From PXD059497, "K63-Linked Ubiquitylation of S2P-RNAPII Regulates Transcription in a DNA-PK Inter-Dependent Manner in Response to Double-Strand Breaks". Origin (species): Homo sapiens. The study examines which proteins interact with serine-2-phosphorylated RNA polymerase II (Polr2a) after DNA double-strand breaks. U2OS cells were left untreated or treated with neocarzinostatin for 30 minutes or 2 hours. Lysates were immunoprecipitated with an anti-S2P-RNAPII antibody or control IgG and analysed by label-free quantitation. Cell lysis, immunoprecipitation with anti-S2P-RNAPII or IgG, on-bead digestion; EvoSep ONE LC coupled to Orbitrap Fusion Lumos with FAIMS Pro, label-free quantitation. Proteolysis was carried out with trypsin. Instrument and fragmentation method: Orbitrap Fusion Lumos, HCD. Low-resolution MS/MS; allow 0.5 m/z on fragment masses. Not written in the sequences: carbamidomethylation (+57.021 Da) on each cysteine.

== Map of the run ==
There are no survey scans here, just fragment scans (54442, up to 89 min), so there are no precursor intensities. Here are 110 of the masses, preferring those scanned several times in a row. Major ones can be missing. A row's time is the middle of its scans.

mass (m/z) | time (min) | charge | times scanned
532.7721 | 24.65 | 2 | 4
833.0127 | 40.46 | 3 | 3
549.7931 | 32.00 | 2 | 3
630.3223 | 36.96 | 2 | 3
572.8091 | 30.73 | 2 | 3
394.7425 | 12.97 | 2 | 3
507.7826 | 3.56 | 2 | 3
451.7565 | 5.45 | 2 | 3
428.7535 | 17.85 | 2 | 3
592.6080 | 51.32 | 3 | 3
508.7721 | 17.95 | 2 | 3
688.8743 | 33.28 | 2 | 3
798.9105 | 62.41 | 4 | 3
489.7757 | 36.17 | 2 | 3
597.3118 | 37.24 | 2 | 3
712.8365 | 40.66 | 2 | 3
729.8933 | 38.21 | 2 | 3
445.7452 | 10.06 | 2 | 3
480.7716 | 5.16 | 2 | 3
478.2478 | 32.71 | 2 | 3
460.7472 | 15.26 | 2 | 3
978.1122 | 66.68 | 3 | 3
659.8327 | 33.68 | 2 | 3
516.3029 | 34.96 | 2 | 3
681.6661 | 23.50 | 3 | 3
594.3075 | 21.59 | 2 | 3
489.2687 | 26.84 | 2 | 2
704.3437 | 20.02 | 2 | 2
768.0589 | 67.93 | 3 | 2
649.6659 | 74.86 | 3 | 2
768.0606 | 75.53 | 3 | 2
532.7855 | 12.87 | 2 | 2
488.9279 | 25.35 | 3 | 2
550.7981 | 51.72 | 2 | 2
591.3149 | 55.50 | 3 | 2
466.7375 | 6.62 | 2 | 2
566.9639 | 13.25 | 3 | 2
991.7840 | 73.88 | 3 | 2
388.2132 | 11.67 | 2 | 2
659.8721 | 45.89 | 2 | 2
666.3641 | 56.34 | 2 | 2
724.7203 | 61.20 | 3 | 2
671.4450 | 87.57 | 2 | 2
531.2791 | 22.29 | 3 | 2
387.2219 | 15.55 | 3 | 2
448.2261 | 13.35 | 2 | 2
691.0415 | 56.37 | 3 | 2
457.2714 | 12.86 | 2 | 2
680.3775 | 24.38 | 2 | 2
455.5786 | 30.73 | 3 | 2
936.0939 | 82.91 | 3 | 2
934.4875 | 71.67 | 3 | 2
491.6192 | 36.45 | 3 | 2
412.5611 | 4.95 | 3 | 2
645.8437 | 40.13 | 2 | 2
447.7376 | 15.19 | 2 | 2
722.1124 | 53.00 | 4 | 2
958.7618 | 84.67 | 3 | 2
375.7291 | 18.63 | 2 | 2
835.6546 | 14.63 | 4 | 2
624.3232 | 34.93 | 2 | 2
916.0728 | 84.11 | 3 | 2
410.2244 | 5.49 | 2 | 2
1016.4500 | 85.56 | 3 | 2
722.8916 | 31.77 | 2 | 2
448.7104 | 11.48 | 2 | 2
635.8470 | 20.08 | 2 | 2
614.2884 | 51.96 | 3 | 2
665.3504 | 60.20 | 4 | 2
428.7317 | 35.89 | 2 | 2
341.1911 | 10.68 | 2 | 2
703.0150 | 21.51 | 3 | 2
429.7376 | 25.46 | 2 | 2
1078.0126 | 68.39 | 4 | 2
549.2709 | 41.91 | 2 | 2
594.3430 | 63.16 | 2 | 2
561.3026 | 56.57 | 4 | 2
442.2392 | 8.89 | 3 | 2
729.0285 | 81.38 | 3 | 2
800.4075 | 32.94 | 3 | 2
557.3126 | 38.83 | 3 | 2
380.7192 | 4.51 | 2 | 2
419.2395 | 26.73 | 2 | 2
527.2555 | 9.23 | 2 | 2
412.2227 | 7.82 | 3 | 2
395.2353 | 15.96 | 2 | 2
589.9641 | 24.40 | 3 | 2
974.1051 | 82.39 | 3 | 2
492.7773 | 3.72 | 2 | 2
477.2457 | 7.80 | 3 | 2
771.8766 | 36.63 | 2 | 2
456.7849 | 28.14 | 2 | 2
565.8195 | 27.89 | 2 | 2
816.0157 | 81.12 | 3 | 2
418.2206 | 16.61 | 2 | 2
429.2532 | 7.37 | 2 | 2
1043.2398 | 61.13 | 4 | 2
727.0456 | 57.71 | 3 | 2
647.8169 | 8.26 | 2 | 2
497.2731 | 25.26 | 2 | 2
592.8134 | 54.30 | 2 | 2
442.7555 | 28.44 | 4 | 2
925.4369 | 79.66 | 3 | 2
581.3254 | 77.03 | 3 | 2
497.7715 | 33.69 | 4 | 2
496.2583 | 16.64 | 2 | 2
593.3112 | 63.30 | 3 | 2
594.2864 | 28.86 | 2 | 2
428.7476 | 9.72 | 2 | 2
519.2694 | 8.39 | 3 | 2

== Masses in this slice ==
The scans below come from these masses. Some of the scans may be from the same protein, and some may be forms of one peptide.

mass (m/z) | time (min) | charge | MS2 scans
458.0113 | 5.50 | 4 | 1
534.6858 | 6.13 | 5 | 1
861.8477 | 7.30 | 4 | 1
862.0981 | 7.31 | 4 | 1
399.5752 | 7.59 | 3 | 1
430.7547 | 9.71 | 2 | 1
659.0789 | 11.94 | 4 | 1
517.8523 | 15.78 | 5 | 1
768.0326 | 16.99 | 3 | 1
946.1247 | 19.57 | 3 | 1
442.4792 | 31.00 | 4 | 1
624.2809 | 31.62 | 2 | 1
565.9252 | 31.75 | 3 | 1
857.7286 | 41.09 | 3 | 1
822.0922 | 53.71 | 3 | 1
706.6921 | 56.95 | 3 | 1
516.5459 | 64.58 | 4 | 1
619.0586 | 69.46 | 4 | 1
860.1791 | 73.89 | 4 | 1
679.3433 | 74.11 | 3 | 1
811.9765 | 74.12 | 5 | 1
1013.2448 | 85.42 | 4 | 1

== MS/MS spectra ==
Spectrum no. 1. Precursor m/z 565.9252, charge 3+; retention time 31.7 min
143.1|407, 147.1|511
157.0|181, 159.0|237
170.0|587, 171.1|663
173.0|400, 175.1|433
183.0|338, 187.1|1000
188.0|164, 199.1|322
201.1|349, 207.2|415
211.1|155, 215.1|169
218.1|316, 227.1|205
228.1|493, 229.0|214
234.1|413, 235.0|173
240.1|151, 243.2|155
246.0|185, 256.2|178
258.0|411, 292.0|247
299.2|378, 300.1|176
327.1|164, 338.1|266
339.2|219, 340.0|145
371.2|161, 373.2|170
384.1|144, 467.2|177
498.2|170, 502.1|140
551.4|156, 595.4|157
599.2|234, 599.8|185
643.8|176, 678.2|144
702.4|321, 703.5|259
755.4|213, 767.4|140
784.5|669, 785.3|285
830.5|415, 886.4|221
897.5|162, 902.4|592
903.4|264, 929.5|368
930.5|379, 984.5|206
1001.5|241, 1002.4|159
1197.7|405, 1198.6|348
Matches: {"NMSAYQVFCKEYR": "high"}
Assignments:
157.0 y1-H2O
175.1 y1
218.1 a2
228.1 b2-H2O
234.1 y3^2
246.0 b2
338.1 y2
467.2 y3
551.4 b9^2
595.4 y4
755.4 y5
902.4 y6
903.4 y6 M+1
1001.5 y7
1002.4 y7 M+1

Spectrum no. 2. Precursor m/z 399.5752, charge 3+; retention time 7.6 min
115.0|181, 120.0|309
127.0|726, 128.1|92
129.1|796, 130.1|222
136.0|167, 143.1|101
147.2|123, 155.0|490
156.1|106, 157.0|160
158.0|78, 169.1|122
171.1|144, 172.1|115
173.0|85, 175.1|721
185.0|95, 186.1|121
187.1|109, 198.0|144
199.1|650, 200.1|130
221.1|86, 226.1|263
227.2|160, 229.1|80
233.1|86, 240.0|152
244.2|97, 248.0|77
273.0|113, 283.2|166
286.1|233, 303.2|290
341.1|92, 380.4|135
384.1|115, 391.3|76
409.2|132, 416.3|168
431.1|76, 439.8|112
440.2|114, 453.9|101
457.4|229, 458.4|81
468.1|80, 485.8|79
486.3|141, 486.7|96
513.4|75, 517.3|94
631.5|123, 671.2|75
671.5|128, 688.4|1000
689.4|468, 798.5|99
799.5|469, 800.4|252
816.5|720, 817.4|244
Matches: {"ILGPQGNTIKR": "high"}
Assignments:
175.1 y1
199.1 a2
303.2 y2
391.3 b8^2
416.3 y3
457.4 y8^2
485.8 y9^2
517.3 y4
631.5 y5
688.4 y6
689.4 y6 M+1
816.5 y7
817.4 y7 M+1

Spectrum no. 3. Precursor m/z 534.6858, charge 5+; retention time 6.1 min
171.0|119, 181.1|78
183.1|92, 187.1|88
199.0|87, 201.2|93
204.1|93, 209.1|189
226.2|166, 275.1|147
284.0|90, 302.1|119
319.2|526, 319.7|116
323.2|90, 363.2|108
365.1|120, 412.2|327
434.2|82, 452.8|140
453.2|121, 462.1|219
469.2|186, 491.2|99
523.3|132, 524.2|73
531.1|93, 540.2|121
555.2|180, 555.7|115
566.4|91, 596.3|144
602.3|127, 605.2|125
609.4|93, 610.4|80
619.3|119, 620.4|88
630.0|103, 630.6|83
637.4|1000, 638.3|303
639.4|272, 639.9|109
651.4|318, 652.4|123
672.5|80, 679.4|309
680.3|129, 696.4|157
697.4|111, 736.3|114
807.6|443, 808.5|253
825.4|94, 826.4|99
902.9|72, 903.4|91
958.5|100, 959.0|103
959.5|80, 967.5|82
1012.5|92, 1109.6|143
Matches: {"ESGGRPIKPPKKDLEDGEVPQHAGK": "high"}
Assignments:
187.1 y2-NH3
199.0 b2-H2O
204.1 y2
275.1 y3
319.2 y6^2
412.2 y4
469.2 b5-H2O
523.3 y5-NH3
531.1 precursor-H2O^5
540.2 y5
619.3 y6-H2O
637.4 y6
638.3 y6 M+1
679.4 b7-H2O
680.3 b7-H2O M+1
696.4 b13^2 or y19^3
736.3 y7
807.6 b8-H2O
808.5 b8-H2O M+1
825.4 b8
903.4 b17^2
967.5 b18^2

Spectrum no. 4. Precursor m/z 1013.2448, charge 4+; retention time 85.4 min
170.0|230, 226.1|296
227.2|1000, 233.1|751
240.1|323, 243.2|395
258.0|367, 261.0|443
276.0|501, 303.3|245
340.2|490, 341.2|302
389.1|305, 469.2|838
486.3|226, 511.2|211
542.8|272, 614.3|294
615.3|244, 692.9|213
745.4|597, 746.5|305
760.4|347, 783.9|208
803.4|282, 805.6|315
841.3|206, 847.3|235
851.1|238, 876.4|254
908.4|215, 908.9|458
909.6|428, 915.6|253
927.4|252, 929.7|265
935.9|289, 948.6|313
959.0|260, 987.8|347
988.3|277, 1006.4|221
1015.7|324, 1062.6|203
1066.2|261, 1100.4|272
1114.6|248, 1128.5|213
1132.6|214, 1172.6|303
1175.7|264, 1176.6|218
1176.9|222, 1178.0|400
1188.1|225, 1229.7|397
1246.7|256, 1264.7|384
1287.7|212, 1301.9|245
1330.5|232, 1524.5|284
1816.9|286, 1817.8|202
Matches: {"MEPENKYLPELMAEKDSLDPSFTHAMQLLTAEIEK selected as M+1": "medium", "MEPEN(+0.98)KYLPELMAEKDSLDPSFTHAMQLLTAEIEK": "very low"}
Assignments (first sequence):
233.1 a2
261.0 b2
276.0 y2
389.1 y3
469.2 b4-H2O
745.4 b19^3
803.4 y7
908.4 y16^2
959.0 b25^3
988.3 b8-NH3
1015.7 y27^3
1066.2 y19^2
1114.6 y20-H2O^2 or b29-H2O^3
1175.7 y10
1176.6 y10 M+1
1178.0 b31^3
1246.7 y11
1287.7 y23^2
1301.9 b34^3

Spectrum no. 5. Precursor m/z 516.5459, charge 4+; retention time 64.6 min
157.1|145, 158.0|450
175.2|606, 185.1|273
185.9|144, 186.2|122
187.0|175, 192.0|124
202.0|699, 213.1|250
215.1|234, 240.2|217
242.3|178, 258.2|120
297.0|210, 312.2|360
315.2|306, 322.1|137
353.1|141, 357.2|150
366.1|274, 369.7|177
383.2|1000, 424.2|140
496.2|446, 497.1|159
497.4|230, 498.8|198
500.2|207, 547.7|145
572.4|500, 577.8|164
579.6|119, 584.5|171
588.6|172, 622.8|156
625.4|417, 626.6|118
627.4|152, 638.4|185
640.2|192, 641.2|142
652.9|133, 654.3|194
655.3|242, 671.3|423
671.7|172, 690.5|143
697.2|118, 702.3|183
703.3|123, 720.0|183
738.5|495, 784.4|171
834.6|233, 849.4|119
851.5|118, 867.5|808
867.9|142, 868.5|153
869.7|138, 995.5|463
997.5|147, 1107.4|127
Matches: {"SNLKEVLNAVKELELAHR": "high"}
Assignments:
157.1 y1-H2O or y2^2
158.0 y1-NH3 or b3^2
175.2 y1
185.1 b2-NH3
202.0 b2
312.2 y2
315.2 b3
369.7 y6^2
383.2 y3
496.2 y4
497.1 y4 M+1
547.7 y9^2
572.4 b5
625.4 y5
626.6 y5 M+1
654.3 b6-NH3 or b12-H2O^2
671.3 b6
697.2 y12^2
720.0 b13^2
738.5 y6
784.4 b7 or b14^2
849.4 y7-H2O
867.5 y7
995.5 y8

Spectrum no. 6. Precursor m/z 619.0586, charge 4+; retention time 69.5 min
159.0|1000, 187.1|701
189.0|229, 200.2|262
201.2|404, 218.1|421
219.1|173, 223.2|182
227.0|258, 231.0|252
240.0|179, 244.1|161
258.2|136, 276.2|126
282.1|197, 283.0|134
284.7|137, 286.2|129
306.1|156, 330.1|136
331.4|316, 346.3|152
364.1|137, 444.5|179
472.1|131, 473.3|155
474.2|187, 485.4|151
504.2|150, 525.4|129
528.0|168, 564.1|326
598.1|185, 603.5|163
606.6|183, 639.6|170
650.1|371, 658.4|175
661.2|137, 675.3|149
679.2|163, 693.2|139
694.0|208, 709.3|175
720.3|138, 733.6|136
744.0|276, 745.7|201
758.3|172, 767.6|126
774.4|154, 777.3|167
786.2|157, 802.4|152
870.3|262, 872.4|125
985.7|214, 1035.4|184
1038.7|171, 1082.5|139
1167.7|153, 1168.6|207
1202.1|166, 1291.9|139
Matches: {"SVLDQDDVDTSMEESLKHLIAK": "high"}
Assignments:
159.0 a2
187.1 b2
200.2 y2-H2O
201.2 y2-NH3
218.1 y2
331.4 y3
444.5 y4
525.4 b5-H2O
650.1 y11^2
658.4 b6
744.0 y13^2
872.4 b8
1038.7 y9
1167.7 y10

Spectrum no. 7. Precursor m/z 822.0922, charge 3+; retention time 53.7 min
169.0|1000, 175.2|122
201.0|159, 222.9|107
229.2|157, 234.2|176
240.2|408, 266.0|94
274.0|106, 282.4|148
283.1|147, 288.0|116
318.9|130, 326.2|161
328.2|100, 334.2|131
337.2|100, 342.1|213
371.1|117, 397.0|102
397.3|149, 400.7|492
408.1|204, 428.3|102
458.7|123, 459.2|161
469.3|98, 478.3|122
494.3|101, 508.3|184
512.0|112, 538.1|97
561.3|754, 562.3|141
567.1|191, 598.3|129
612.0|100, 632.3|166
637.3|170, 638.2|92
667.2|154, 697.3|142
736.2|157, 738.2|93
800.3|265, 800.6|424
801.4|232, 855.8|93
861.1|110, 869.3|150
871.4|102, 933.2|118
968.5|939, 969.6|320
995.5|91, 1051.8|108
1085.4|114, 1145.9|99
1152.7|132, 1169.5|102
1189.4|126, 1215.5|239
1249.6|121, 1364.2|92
Matches: {"FAKMPDEPVEAPALPAPAAPMVSK": "high"}
Assignments:
201.0 b2-H2O
234.2 y2
288.0 b5^2
400.7 y8^2
458.7 b8^2
478.3 b4
508.3 b9^2
561.3 y5
562.3 y5 M+1
632.3 y6
800.6 y8
871.4 y9
968.5 y10
969.6 y10 M+1
1152.7 y12
1215.5 b11
1249.6 y13

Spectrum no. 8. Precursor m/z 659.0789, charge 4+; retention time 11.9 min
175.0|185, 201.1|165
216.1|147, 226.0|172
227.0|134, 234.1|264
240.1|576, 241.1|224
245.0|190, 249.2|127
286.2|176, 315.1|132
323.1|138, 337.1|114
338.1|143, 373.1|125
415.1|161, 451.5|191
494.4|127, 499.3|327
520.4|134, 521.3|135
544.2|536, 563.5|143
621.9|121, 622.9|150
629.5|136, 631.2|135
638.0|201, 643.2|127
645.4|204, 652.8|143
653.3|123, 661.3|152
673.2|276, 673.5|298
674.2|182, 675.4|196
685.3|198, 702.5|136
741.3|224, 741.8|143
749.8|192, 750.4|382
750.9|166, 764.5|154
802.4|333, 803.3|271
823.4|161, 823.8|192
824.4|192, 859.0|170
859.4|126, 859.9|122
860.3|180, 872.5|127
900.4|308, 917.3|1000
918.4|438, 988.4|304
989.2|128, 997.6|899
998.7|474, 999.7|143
Matches: {"REEEEEDAFEDEKPPKKSLLSK": "high"}
Assignments:
216.1 y2-H2O
234.1 y2
286.2 b2
337.1 b5^2
415.1 b3
499.3 y9^2
544.2 b4
563.5 y10^2
673.2 b5
675.4 y6
685.3 y12^2
750.4 y13^2
802.4 b6
823.4 y14^2
900.4 y8
917.3 b7
918.4 b7 M+1
988.4 b8
989.2 b8 M+1
997.6 y9
998.7 y9 M+1

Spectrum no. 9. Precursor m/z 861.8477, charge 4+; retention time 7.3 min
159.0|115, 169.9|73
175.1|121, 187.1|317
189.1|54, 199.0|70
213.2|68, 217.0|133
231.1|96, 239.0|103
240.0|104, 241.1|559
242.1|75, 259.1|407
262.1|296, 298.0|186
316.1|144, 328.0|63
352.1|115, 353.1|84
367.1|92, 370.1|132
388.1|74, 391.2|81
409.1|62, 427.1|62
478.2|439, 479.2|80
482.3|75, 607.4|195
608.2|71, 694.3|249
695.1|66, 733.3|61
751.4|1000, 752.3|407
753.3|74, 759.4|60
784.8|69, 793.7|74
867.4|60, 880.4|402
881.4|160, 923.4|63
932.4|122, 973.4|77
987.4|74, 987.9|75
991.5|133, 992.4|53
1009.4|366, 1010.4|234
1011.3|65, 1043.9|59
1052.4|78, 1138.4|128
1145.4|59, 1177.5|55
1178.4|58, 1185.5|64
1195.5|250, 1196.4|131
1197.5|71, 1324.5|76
Matches: {"QKIEKEDDSEGEESEEEEEGEEEGSESESR": "high"}
Assignments:
175.1 y1
262.1 y2
370.1 b3
391.2 y3
478.2 y4
479.2 y4 M+1
482.3 b4-NH3
607.4 y5
608.2 y5 M+1
694.3 y6
695.1 y6 M+1
733.3 y7-H2O
751.4 y7
752.3 y7 M+1
759.4 b13^2
867.4 b15^2
880.4 y8
881.4 y8 M+1
987.4 b17-H2O^2
1009.4 y9
1010.4 y9 M+1
1138.4 y10
1178.4 y11-NH3
1185.5 b10-NH3
1195.5 y11
1196.4 y11 M+1
1324.5 y12

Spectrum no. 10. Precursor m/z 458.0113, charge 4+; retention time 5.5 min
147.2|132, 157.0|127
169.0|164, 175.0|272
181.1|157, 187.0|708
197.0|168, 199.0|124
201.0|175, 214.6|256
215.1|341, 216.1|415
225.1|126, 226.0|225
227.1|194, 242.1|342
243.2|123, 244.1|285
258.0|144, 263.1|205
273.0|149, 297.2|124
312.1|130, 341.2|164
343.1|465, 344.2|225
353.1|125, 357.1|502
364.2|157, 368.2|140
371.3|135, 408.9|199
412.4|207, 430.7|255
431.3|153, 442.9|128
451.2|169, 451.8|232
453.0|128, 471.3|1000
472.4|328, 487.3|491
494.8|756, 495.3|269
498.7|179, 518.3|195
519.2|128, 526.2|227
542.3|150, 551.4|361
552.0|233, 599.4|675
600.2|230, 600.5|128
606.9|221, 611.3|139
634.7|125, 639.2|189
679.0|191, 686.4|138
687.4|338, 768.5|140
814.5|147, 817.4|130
Matches: {"LQDVSGQLSSSKKPARK": "high"}
Assignments:
147.2 y1
225.1 b2-NH3
242.1 b2
357.1 b3
451.8 y8^2
471.3 y4
472.4 y4 M+1
494.8 y9^2
526.2 b5-NH3
551.4 y10^2
599.4 y5
687.4 y13^2
814.5 y7

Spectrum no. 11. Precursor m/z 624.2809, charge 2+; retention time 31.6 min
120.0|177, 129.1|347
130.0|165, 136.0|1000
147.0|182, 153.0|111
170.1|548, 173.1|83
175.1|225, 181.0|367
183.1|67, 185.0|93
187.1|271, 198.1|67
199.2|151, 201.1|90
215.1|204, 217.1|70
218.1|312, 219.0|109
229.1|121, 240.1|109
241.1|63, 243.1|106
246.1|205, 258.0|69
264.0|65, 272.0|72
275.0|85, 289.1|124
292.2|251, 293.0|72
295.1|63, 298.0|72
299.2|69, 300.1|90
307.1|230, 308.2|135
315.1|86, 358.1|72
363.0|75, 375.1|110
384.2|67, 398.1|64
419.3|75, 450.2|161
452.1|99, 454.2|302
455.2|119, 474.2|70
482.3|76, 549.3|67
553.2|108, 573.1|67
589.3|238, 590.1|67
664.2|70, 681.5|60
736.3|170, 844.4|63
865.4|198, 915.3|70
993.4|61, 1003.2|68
Against scan 1, this peptide measures about 448.21 Da lighter. Recurring here: scan 1's b2. Moved by the same mass: scan 1's y4 to 147.0 (y1 here), y5 to 307.1 (y2 here), y6 to 454.2 (y3 here), y7 to 553.2 (y4 here).
Matches: {"NMSAYQVFCK": "high"}
Assignments:
120.0 Imm-F
129.1 y1-H2O
136.0 Imm-Y
147.0 y1
218.1 a2
229.1 b2-NH3
246.1 b2
289.1 y2-H2O
307.1 y2
315.1 b3-H2O
454.2 y3
455.2 y3 M+1
549.3 b5-H2O
553.2 y4
664.2 y5-NH3
681.5 y5
844.4 y6
915.3 y7

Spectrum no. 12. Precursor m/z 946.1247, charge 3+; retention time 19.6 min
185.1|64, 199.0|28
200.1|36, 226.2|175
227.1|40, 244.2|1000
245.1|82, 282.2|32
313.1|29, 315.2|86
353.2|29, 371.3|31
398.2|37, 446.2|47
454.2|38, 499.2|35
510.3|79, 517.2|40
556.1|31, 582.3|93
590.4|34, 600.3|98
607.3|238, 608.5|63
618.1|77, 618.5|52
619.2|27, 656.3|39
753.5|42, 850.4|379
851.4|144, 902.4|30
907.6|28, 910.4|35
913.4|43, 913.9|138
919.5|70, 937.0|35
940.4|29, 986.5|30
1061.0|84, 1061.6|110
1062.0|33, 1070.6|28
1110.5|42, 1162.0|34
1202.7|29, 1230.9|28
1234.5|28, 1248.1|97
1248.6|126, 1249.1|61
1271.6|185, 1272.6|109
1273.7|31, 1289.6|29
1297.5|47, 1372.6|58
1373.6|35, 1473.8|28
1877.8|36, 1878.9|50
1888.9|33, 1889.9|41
Matches: {"KADTTTPTTSAITASRSES(+79.97)PPPLSDPK": "fairly high"}
Assignments:
200.1 b2
226.2 y2-H2O
244.2 y2
315.2 b3
398.2 b4-H2O
446.2 y4
499.2 b5-H2O
517.2 b5
582.3 y16-H2O^3 or y16-NH3^3
600.3 b6-H2O
607.3 b18^3
656.3 y6
753.5 y7
850.4 y8
851.4 y8 M+1
910.4 b18^2
913.9 precursor-H3PO4^3
919.5 y9-H3PO4
986.5 b10-H2O
1061.0 y21-H3PO4^2
1061.6 y20^2
1162.0 y23-H3PO4^2
1248.6 b25-H3PO4^2
1271.6 b13-H2O
1272.6 b13-H2O M+1
1289.6 b13
1372.6 y12-NH3
1373.6 y12-NH3 M+1
1888.9 b19-H3PO4
1889.9 b19-H3PO4 M+1

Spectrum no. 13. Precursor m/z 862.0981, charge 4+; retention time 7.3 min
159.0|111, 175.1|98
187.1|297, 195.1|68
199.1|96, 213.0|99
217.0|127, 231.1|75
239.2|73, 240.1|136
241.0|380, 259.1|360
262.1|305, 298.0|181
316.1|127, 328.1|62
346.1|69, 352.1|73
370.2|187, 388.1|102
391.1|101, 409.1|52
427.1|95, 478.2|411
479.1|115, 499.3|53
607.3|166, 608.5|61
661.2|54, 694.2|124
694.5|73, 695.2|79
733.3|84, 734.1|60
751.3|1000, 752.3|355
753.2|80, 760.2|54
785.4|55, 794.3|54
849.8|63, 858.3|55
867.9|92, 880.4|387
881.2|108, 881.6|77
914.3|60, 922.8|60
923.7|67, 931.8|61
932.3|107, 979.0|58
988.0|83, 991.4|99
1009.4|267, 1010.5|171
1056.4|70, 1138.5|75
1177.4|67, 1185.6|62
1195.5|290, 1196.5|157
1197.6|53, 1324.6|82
Matches: {"QKIEKEDDSEGEESEEEEEGEEEGSESESR selected as M+1": "high"}
Assignments:
175.1 y1
239.2 b2-H2O
240.1 b2-NH3 or y4^2
262.1 y2
370.2 b3
391.1 y3
478.2 y4
479.1 y4 M+1
499.3 b4
607.3 y5
608.5 y5 M+1
694.2 y6
733.3 y7-H2O
751.3 y7
752.3 y7 M+1
880.4 y8
881.2 y8 M+1
932.3 b16^2
991.4 y9-H2O
1009.4 y9
1010.5 y9 M+1
1138.5 y10
1195.5 y11
1196.5 y11 M+1
1324.6 y12

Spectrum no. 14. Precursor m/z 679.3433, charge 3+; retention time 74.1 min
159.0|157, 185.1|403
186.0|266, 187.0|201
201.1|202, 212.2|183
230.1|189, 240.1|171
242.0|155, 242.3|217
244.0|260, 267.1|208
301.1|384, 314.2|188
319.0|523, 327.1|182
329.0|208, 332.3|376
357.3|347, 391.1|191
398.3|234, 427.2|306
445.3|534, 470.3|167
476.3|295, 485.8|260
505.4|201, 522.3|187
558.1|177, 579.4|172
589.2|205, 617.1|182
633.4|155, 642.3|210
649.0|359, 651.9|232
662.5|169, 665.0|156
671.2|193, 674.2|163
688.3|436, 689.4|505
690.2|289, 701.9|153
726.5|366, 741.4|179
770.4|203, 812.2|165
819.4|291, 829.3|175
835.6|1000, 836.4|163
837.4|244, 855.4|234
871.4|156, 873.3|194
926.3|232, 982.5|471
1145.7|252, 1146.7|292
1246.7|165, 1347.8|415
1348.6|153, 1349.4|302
Matches: {"SGLCSALTTYFFGADLKGK": "high"}
Assignments:
230.1 a3
314.2 y3-H2O
332.3 y3
445.3 y4
505.4 b5
688.3 y7
689.4 b7
690.2 b7 M+1
835.6 y8
982.5 y9
1145.7 y10
1246.7 y11
1347.8 y12

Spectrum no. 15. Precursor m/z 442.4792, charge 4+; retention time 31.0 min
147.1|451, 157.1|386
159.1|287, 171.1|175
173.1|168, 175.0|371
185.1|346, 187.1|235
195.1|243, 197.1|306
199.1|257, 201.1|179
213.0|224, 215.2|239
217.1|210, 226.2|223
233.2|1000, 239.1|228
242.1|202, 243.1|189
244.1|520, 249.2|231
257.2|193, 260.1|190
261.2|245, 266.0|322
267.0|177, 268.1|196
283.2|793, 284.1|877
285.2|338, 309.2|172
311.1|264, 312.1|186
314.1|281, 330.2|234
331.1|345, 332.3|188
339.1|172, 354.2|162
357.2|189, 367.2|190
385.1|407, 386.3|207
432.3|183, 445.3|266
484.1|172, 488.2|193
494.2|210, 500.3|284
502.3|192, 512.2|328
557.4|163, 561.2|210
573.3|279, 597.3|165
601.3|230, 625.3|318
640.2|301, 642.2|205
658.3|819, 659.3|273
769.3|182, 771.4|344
Matches: {"LKDSELYFLGTDTHK": "high"}
Assignments:
147.1 y1
242.1 b2
284.1 y2
339.1 b3-H2O
357.2 b3
367.2 y3-H2O
385.1 y3
500.3 y4
573.3 b5
601.3 y5
658.3 y6
659.3 y6 M+1
771.4 y7

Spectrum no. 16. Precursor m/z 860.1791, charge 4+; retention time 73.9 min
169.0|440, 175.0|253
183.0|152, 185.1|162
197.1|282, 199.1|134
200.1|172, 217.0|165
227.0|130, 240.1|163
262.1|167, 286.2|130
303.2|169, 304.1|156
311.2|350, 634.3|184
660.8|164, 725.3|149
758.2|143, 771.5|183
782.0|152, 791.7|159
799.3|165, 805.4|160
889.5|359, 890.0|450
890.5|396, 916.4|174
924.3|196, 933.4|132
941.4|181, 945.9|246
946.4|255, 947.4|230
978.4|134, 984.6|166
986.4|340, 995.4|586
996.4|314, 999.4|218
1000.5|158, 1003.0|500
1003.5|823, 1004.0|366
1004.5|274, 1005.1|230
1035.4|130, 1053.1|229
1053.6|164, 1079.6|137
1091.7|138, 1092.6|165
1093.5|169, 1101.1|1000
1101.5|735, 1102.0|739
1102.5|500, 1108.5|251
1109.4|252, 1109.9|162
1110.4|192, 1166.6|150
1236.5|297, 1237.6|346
Matches: {"SSEPEHQEALQPVNLSELESIVTERPQFSR selected as M+1": "low", "SSEPEHQEALQPVNLSELESIVTERPQ(+0.98)FSR": "very low"}
Assignments (first sequence):
175.0 b2 or y1
262.1 y2
286.2 b3-H2O
634.3 y5
890.0 y15^2
924.3 b8
945.9 y16^2
978.4 b9-NH3
995.4 b9
996.4 b9 M+1
1003.0 y17^2
1101.1 y19^2
1108.5 b10
1236.5 b11

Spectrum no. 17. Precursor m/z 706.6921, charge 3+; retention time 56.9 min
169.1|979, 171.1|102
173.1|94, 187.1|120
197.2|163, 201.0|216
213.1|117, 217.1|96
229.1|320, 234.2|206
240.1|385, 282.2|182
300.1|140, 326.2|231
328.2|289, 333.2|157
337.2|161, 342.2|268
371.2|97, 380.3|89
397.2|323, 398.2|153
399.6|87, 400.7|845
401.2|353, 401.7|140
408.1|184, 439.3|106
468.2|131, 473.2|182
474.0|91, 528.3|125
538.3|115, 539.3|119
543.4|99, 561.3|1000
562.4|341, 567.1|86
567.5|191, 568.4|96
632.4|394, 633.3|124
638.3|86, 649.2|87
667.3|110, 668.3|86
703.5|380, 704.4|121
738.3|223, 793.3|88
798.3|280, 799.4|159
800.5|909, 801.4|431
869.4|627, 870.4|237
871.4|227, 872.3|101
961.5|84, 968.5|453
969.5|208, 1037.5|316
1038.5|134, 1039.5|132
Compared with scan 7, the neutral mass is about 346.20 Da lighter. Shared peaks include scan 7's y2, y5, y6, y8, y8^2 and y10. Moved by the same mass: scan 7's b11 to 869.4 (b8 here).
Matches: {"MPDEPVEAPALPAPAAPMVSK": "high"}
Assignments:
229.1 b2
234.2 y2
333.2 y3
400.7 y8^2
473.2 b4
561.3 y5
562.4 y5 M+1
632.4 y6
633.3 y6 M+1
703.5 y7
704.4 y7 M+1
798.3 b7
799.4 b7 M+1
800.5 y8
801.4 y8 M+1
869.4 b8
870.4 b8 M+1
968.5 y10
969.5 y10 M+1
1037.5 b10
1038.5 b10 M+1

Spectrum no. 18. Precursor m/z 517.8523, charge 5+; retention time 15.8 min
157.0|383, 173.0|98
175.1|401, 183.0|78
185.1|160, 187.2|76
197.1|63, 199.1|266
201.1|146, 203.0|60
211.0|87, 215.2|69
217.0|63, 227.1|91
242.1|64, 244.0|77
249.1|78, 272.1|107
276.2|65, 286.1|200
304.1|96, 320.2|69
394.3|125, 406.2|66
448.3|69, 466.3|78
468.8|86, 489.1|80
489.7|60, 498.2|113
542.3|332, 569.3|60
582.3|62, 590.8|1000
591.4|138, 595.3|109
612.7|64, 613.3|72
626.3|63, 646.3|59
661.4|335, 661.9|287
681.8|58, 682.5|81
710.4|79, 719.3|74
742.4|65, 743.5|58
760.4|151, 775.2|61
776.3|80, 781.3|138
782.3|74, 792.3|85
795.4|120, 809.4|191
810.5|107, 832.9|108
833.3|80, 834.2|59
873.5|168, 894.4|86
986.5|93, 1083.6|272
Matches: {"AIISSSDDSSDEDKLKIADEGHPR": "fairly high"}
Assignments:
157.0 y1-H2O or a2
175.1 y1
185.1 b2
272.1 y2
448.3 y4-H2O
466.3 y4
595.3 y5
646.3 a7
661.9 b13^2
710.4 y6
781.3 y7
894.4 y8

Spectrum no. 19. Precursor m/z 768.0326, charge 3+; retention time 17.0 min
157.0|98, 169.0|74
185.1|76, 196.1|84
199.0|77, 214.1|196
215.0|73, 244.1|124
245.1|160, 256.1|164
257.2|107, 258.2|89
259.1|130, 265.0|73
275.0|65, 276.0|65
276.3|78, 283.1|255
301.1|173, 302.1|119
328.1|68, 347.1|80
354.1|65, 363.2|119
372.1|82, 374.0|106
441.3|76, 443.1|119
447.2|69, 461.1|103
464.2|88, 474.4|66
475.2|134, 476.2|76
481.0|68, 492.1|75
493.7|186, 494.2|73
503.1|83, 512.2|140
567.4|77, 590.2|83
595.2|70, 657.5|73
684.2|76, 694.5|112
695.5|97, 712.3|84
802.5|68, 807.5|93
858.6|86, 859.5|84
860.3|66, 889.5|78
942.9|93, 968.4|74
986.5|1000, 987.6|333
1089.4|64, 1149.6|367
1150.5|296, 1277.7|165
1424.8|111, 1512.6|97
Matches: {"GSSSVDEESFQYPSQQATVKK": "high"}
Assignments:
214.1 b3-H2O
275.0 y2
301.1 b4-H2O
374.0 y3
475.2 y4
493.7 y9^2
657.5 y6-NH3
802.5 y7
889.5 y8
942.9 y16^2
986.5 y9
987.6 y9 M+1
1149.6 y10
1150.5 y10 M+1
1277.7 y11
1424.8 y12

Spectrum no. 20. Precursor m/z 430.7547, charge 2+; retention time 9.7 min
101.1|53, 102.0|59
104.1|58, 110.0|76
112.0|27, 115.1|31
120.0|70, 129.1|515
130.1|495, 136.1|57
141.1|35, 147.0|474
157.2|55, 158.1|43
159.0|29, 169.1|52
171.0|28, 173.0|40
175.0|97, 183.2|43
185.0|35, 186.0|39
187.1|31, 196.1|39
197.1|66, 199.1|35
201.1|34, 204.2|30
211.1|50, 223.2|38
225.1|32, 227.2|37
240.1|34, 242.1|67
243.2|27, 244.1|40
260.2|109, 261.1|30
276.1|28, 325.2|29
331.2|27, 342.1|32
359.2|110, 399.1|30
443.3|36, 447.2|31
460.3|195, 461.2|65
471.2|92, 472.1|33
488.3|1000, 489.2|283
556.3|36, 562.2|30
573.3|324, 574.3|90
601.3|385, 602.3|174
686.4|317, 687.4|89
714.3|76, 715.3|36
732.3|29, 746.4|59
Matches: {"EMARILK": "very low", "QMSLLLR": "very low"}
Assignments (first sequence):
102.0 a1
104.1 Imm-M
129.1 y1-H2O
147.0 y1
242.1 y2-H2O
260.2 y2
460.3 a4
471.2 b4-NH3
472.1 b4-NH3 M+1
488.3 b4
489.2 b4 M+1
601.3 b5
602.3 b5 M+1
714.3 b6
715.3 b6 M+1

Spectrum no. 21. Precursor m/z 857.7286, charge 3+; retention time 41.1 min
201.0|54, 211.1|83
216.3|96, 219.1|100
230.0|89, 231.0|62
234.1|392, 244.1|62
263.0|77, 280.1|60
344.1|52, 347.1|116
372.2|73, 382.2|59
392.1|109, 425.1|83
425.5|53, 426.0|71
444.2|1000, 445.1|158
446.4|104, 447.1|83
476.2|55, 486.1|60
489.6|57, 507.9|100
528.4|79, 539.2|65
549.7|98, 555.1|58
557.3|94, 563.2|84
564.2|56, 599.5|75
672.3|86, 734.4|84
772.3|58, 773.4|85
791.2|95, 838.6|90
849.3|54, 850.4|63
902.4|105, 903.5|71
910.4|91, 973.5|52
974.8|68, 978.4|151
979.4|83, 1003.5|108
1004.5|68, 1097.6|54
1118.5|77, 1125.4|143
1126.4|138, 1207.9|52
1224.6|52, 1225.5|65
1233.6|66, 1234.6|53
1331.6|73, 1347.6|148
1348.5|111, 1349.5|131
Matches: {"SKKGGEFDEFVNDDTDDDLPISK": "high"}
Assignments:
234.1 y2
344.1 b3
347.1 y3
425.1 b8^2
444.2 y4
445.1 y4 M+1
447.1 b12^3
489.6 b9^2
557.3 y5
563.2 b10^2
672.3 y6
734.4 b7
849.3 b8
902.4 y8
903.5 y8 M+1
910.4 y16-H2O^2
978.4 b9
979.4 b9 M+1
1003.5 y9
1004.5 y9 M+1
1118.5 y10
1125.4 b10
1224.6 b11
1233.6 y11
1234.6 y11 M+1
1347.6 y12
1348.5 y12 M+1

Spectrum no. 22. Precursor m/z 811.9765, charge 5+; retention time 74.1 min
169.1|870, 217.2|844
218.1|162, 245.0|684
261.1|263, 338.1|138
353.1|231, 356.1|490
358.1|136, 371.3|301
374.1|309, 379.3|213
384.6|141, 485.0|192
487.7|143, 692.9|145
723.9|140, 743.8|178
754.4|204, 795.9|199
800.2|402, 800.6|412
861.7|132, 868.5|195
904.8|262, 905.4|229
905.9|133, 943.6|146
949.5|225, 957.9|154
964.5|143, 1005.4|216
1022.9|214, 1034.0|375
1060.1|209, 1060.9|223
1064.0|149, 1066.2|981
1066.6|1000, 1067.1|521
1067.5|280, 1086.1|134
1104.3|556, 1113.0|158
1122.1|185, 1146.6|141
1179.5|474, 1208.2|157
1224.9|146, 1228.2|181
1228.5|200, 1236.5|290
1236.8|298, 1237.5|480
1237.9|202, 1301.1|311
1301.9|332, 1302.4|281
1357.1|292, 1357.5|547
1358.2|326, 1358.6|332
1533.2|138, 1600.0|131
Matches: {"LMEEDELPSWIIKDDAEVERLTCEEEEEKMFGR": "fairly high"}
Assignments:
217.2 a2
245.0 b2
356.1 b3-H2O
374.1 b3
379.3 y3
800.6 b20^3
905.4 y22^3
943.6 b16^2
1034.0 y25^3
1066.6 y26^3
1086.1 y17^2
1104.3 y27^3
1179.5 y19^2
1236.8 y20^2
1301.1 y21^2
1357.5 y22^2

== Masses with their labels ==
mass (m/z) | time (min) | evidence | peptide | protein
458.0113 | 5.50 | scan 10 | LQDVSGQLSSSKKPARK | BRD3
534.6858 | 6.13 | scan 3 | ESGGRPIKPPKKDLEDGEVPQHAGK | BRD3
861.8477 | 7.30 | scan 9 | QKIEKEDDSEGEESEEEEEGEEEGSESESR | SMARCA4
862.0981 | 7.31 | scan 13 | QKIEKEDDSEGEESEEEEEGEEEGSESESR selected as M+1 | SMARCA4
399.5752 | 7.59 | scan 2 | ILGPQGNTIKR | KHDRBS1
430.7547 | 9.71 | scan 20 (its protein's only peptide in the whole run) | EMARILK (only a guess) | SLC8A1, if the peptide is right (rests on one peptide)
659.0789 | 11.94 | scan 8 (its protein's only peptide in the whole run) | REEEEEDAFEDEKPPKKSLLSK | XPC (rests on one peptide)
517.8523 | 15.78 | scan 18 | AIISSSDDSSDEDKLKIADEGHPR | CTR9
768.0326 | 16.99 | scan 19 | GSSSVDEESFQYPSQQATVKK | HMGXB4
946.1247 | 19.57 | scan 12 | KADTTTPTTSAITASRSES(+79.97)PPPLSDPK | BRD3
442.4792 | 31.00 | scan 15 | LKDSELYFLGTDTHK | HMGXB4
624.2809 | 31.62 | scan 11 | NMSAYQVFCK | HMGXB4
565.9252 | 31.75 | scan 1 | NMSAYQVFCKEYR | HMGXB4
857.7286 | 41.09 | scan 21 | SKKGGEFDEFVNDDTDDDLPISK | CTR9
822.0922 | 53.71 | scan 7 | FAKMPDEPVEAPALPAPAAPMVSK | BRD3
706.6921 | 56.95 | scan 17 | MPDEPVEAPALPAPAAPMVSK | BRD3
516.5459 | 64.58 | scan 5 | SNLKEVLNAVKELELAHR | CTR9
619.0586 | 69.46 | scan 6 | SVLDQDDVDTSMEESLKHLIAK | SYNE2
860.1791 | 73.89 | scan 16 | SSEPEHQEALQPVNLSELESIVTERPQFSR selected as M+1 (only a guess) | SYNE2, if the peptide is right
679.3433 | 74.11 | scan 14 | SGLCSALTTYFFGADLKGK | MICU1
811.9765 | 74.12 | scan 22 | LMEEDELPSWIIKDDAEVERLTCEEEEEKMFGR | SMARCA4
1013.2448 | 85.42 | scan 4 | MEPENKYLPELMAEKDSLDPSFTHAMQLLTAEIEK selected as M+1 (modification uncertain) | KHDRBS1

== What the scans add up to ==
- Scans 1, 11, 15 and 19: 4 peptides of HMG domain-containing protein 4 (HMGXB4, Q9UGU5). These scans cover residues 59-73, 202-222 and 410-422 of its 601 residues.
- Scans 2 and 4: 2 peptides of KH domain-containing, RNA-binding, signal transduction-associated protein 1 (KHDRBS1, Q07666). These scans cover residues 97-131 and 176-186 of its 443 residues.
- Scans 3, 7, 10, 12 and 17: 5 peptides of Bromodomain-containing protein 3 (BRD3, Q15059). These scans cover residues 245-271, 280-304, 412-435 and 672-688 of its 726 residues.
- Scans 5, 18 and 21: 3 peptides of RNA polymerase-associated protein CTR9 homolog (CTR9, Q6PD62). These scans cover residues 774-791, 911-933 and 1012-1035 of its 1173 residues.
- Scans 9, 13 and 22: 2 peptides of SWI/SNF-related matrix-associated actin-dependent regulator of chromatin subfamily A member 4 (SMARCA4, P51532). These scans cover residues 1337-1369 and 1562-1591 of its 1647 residues.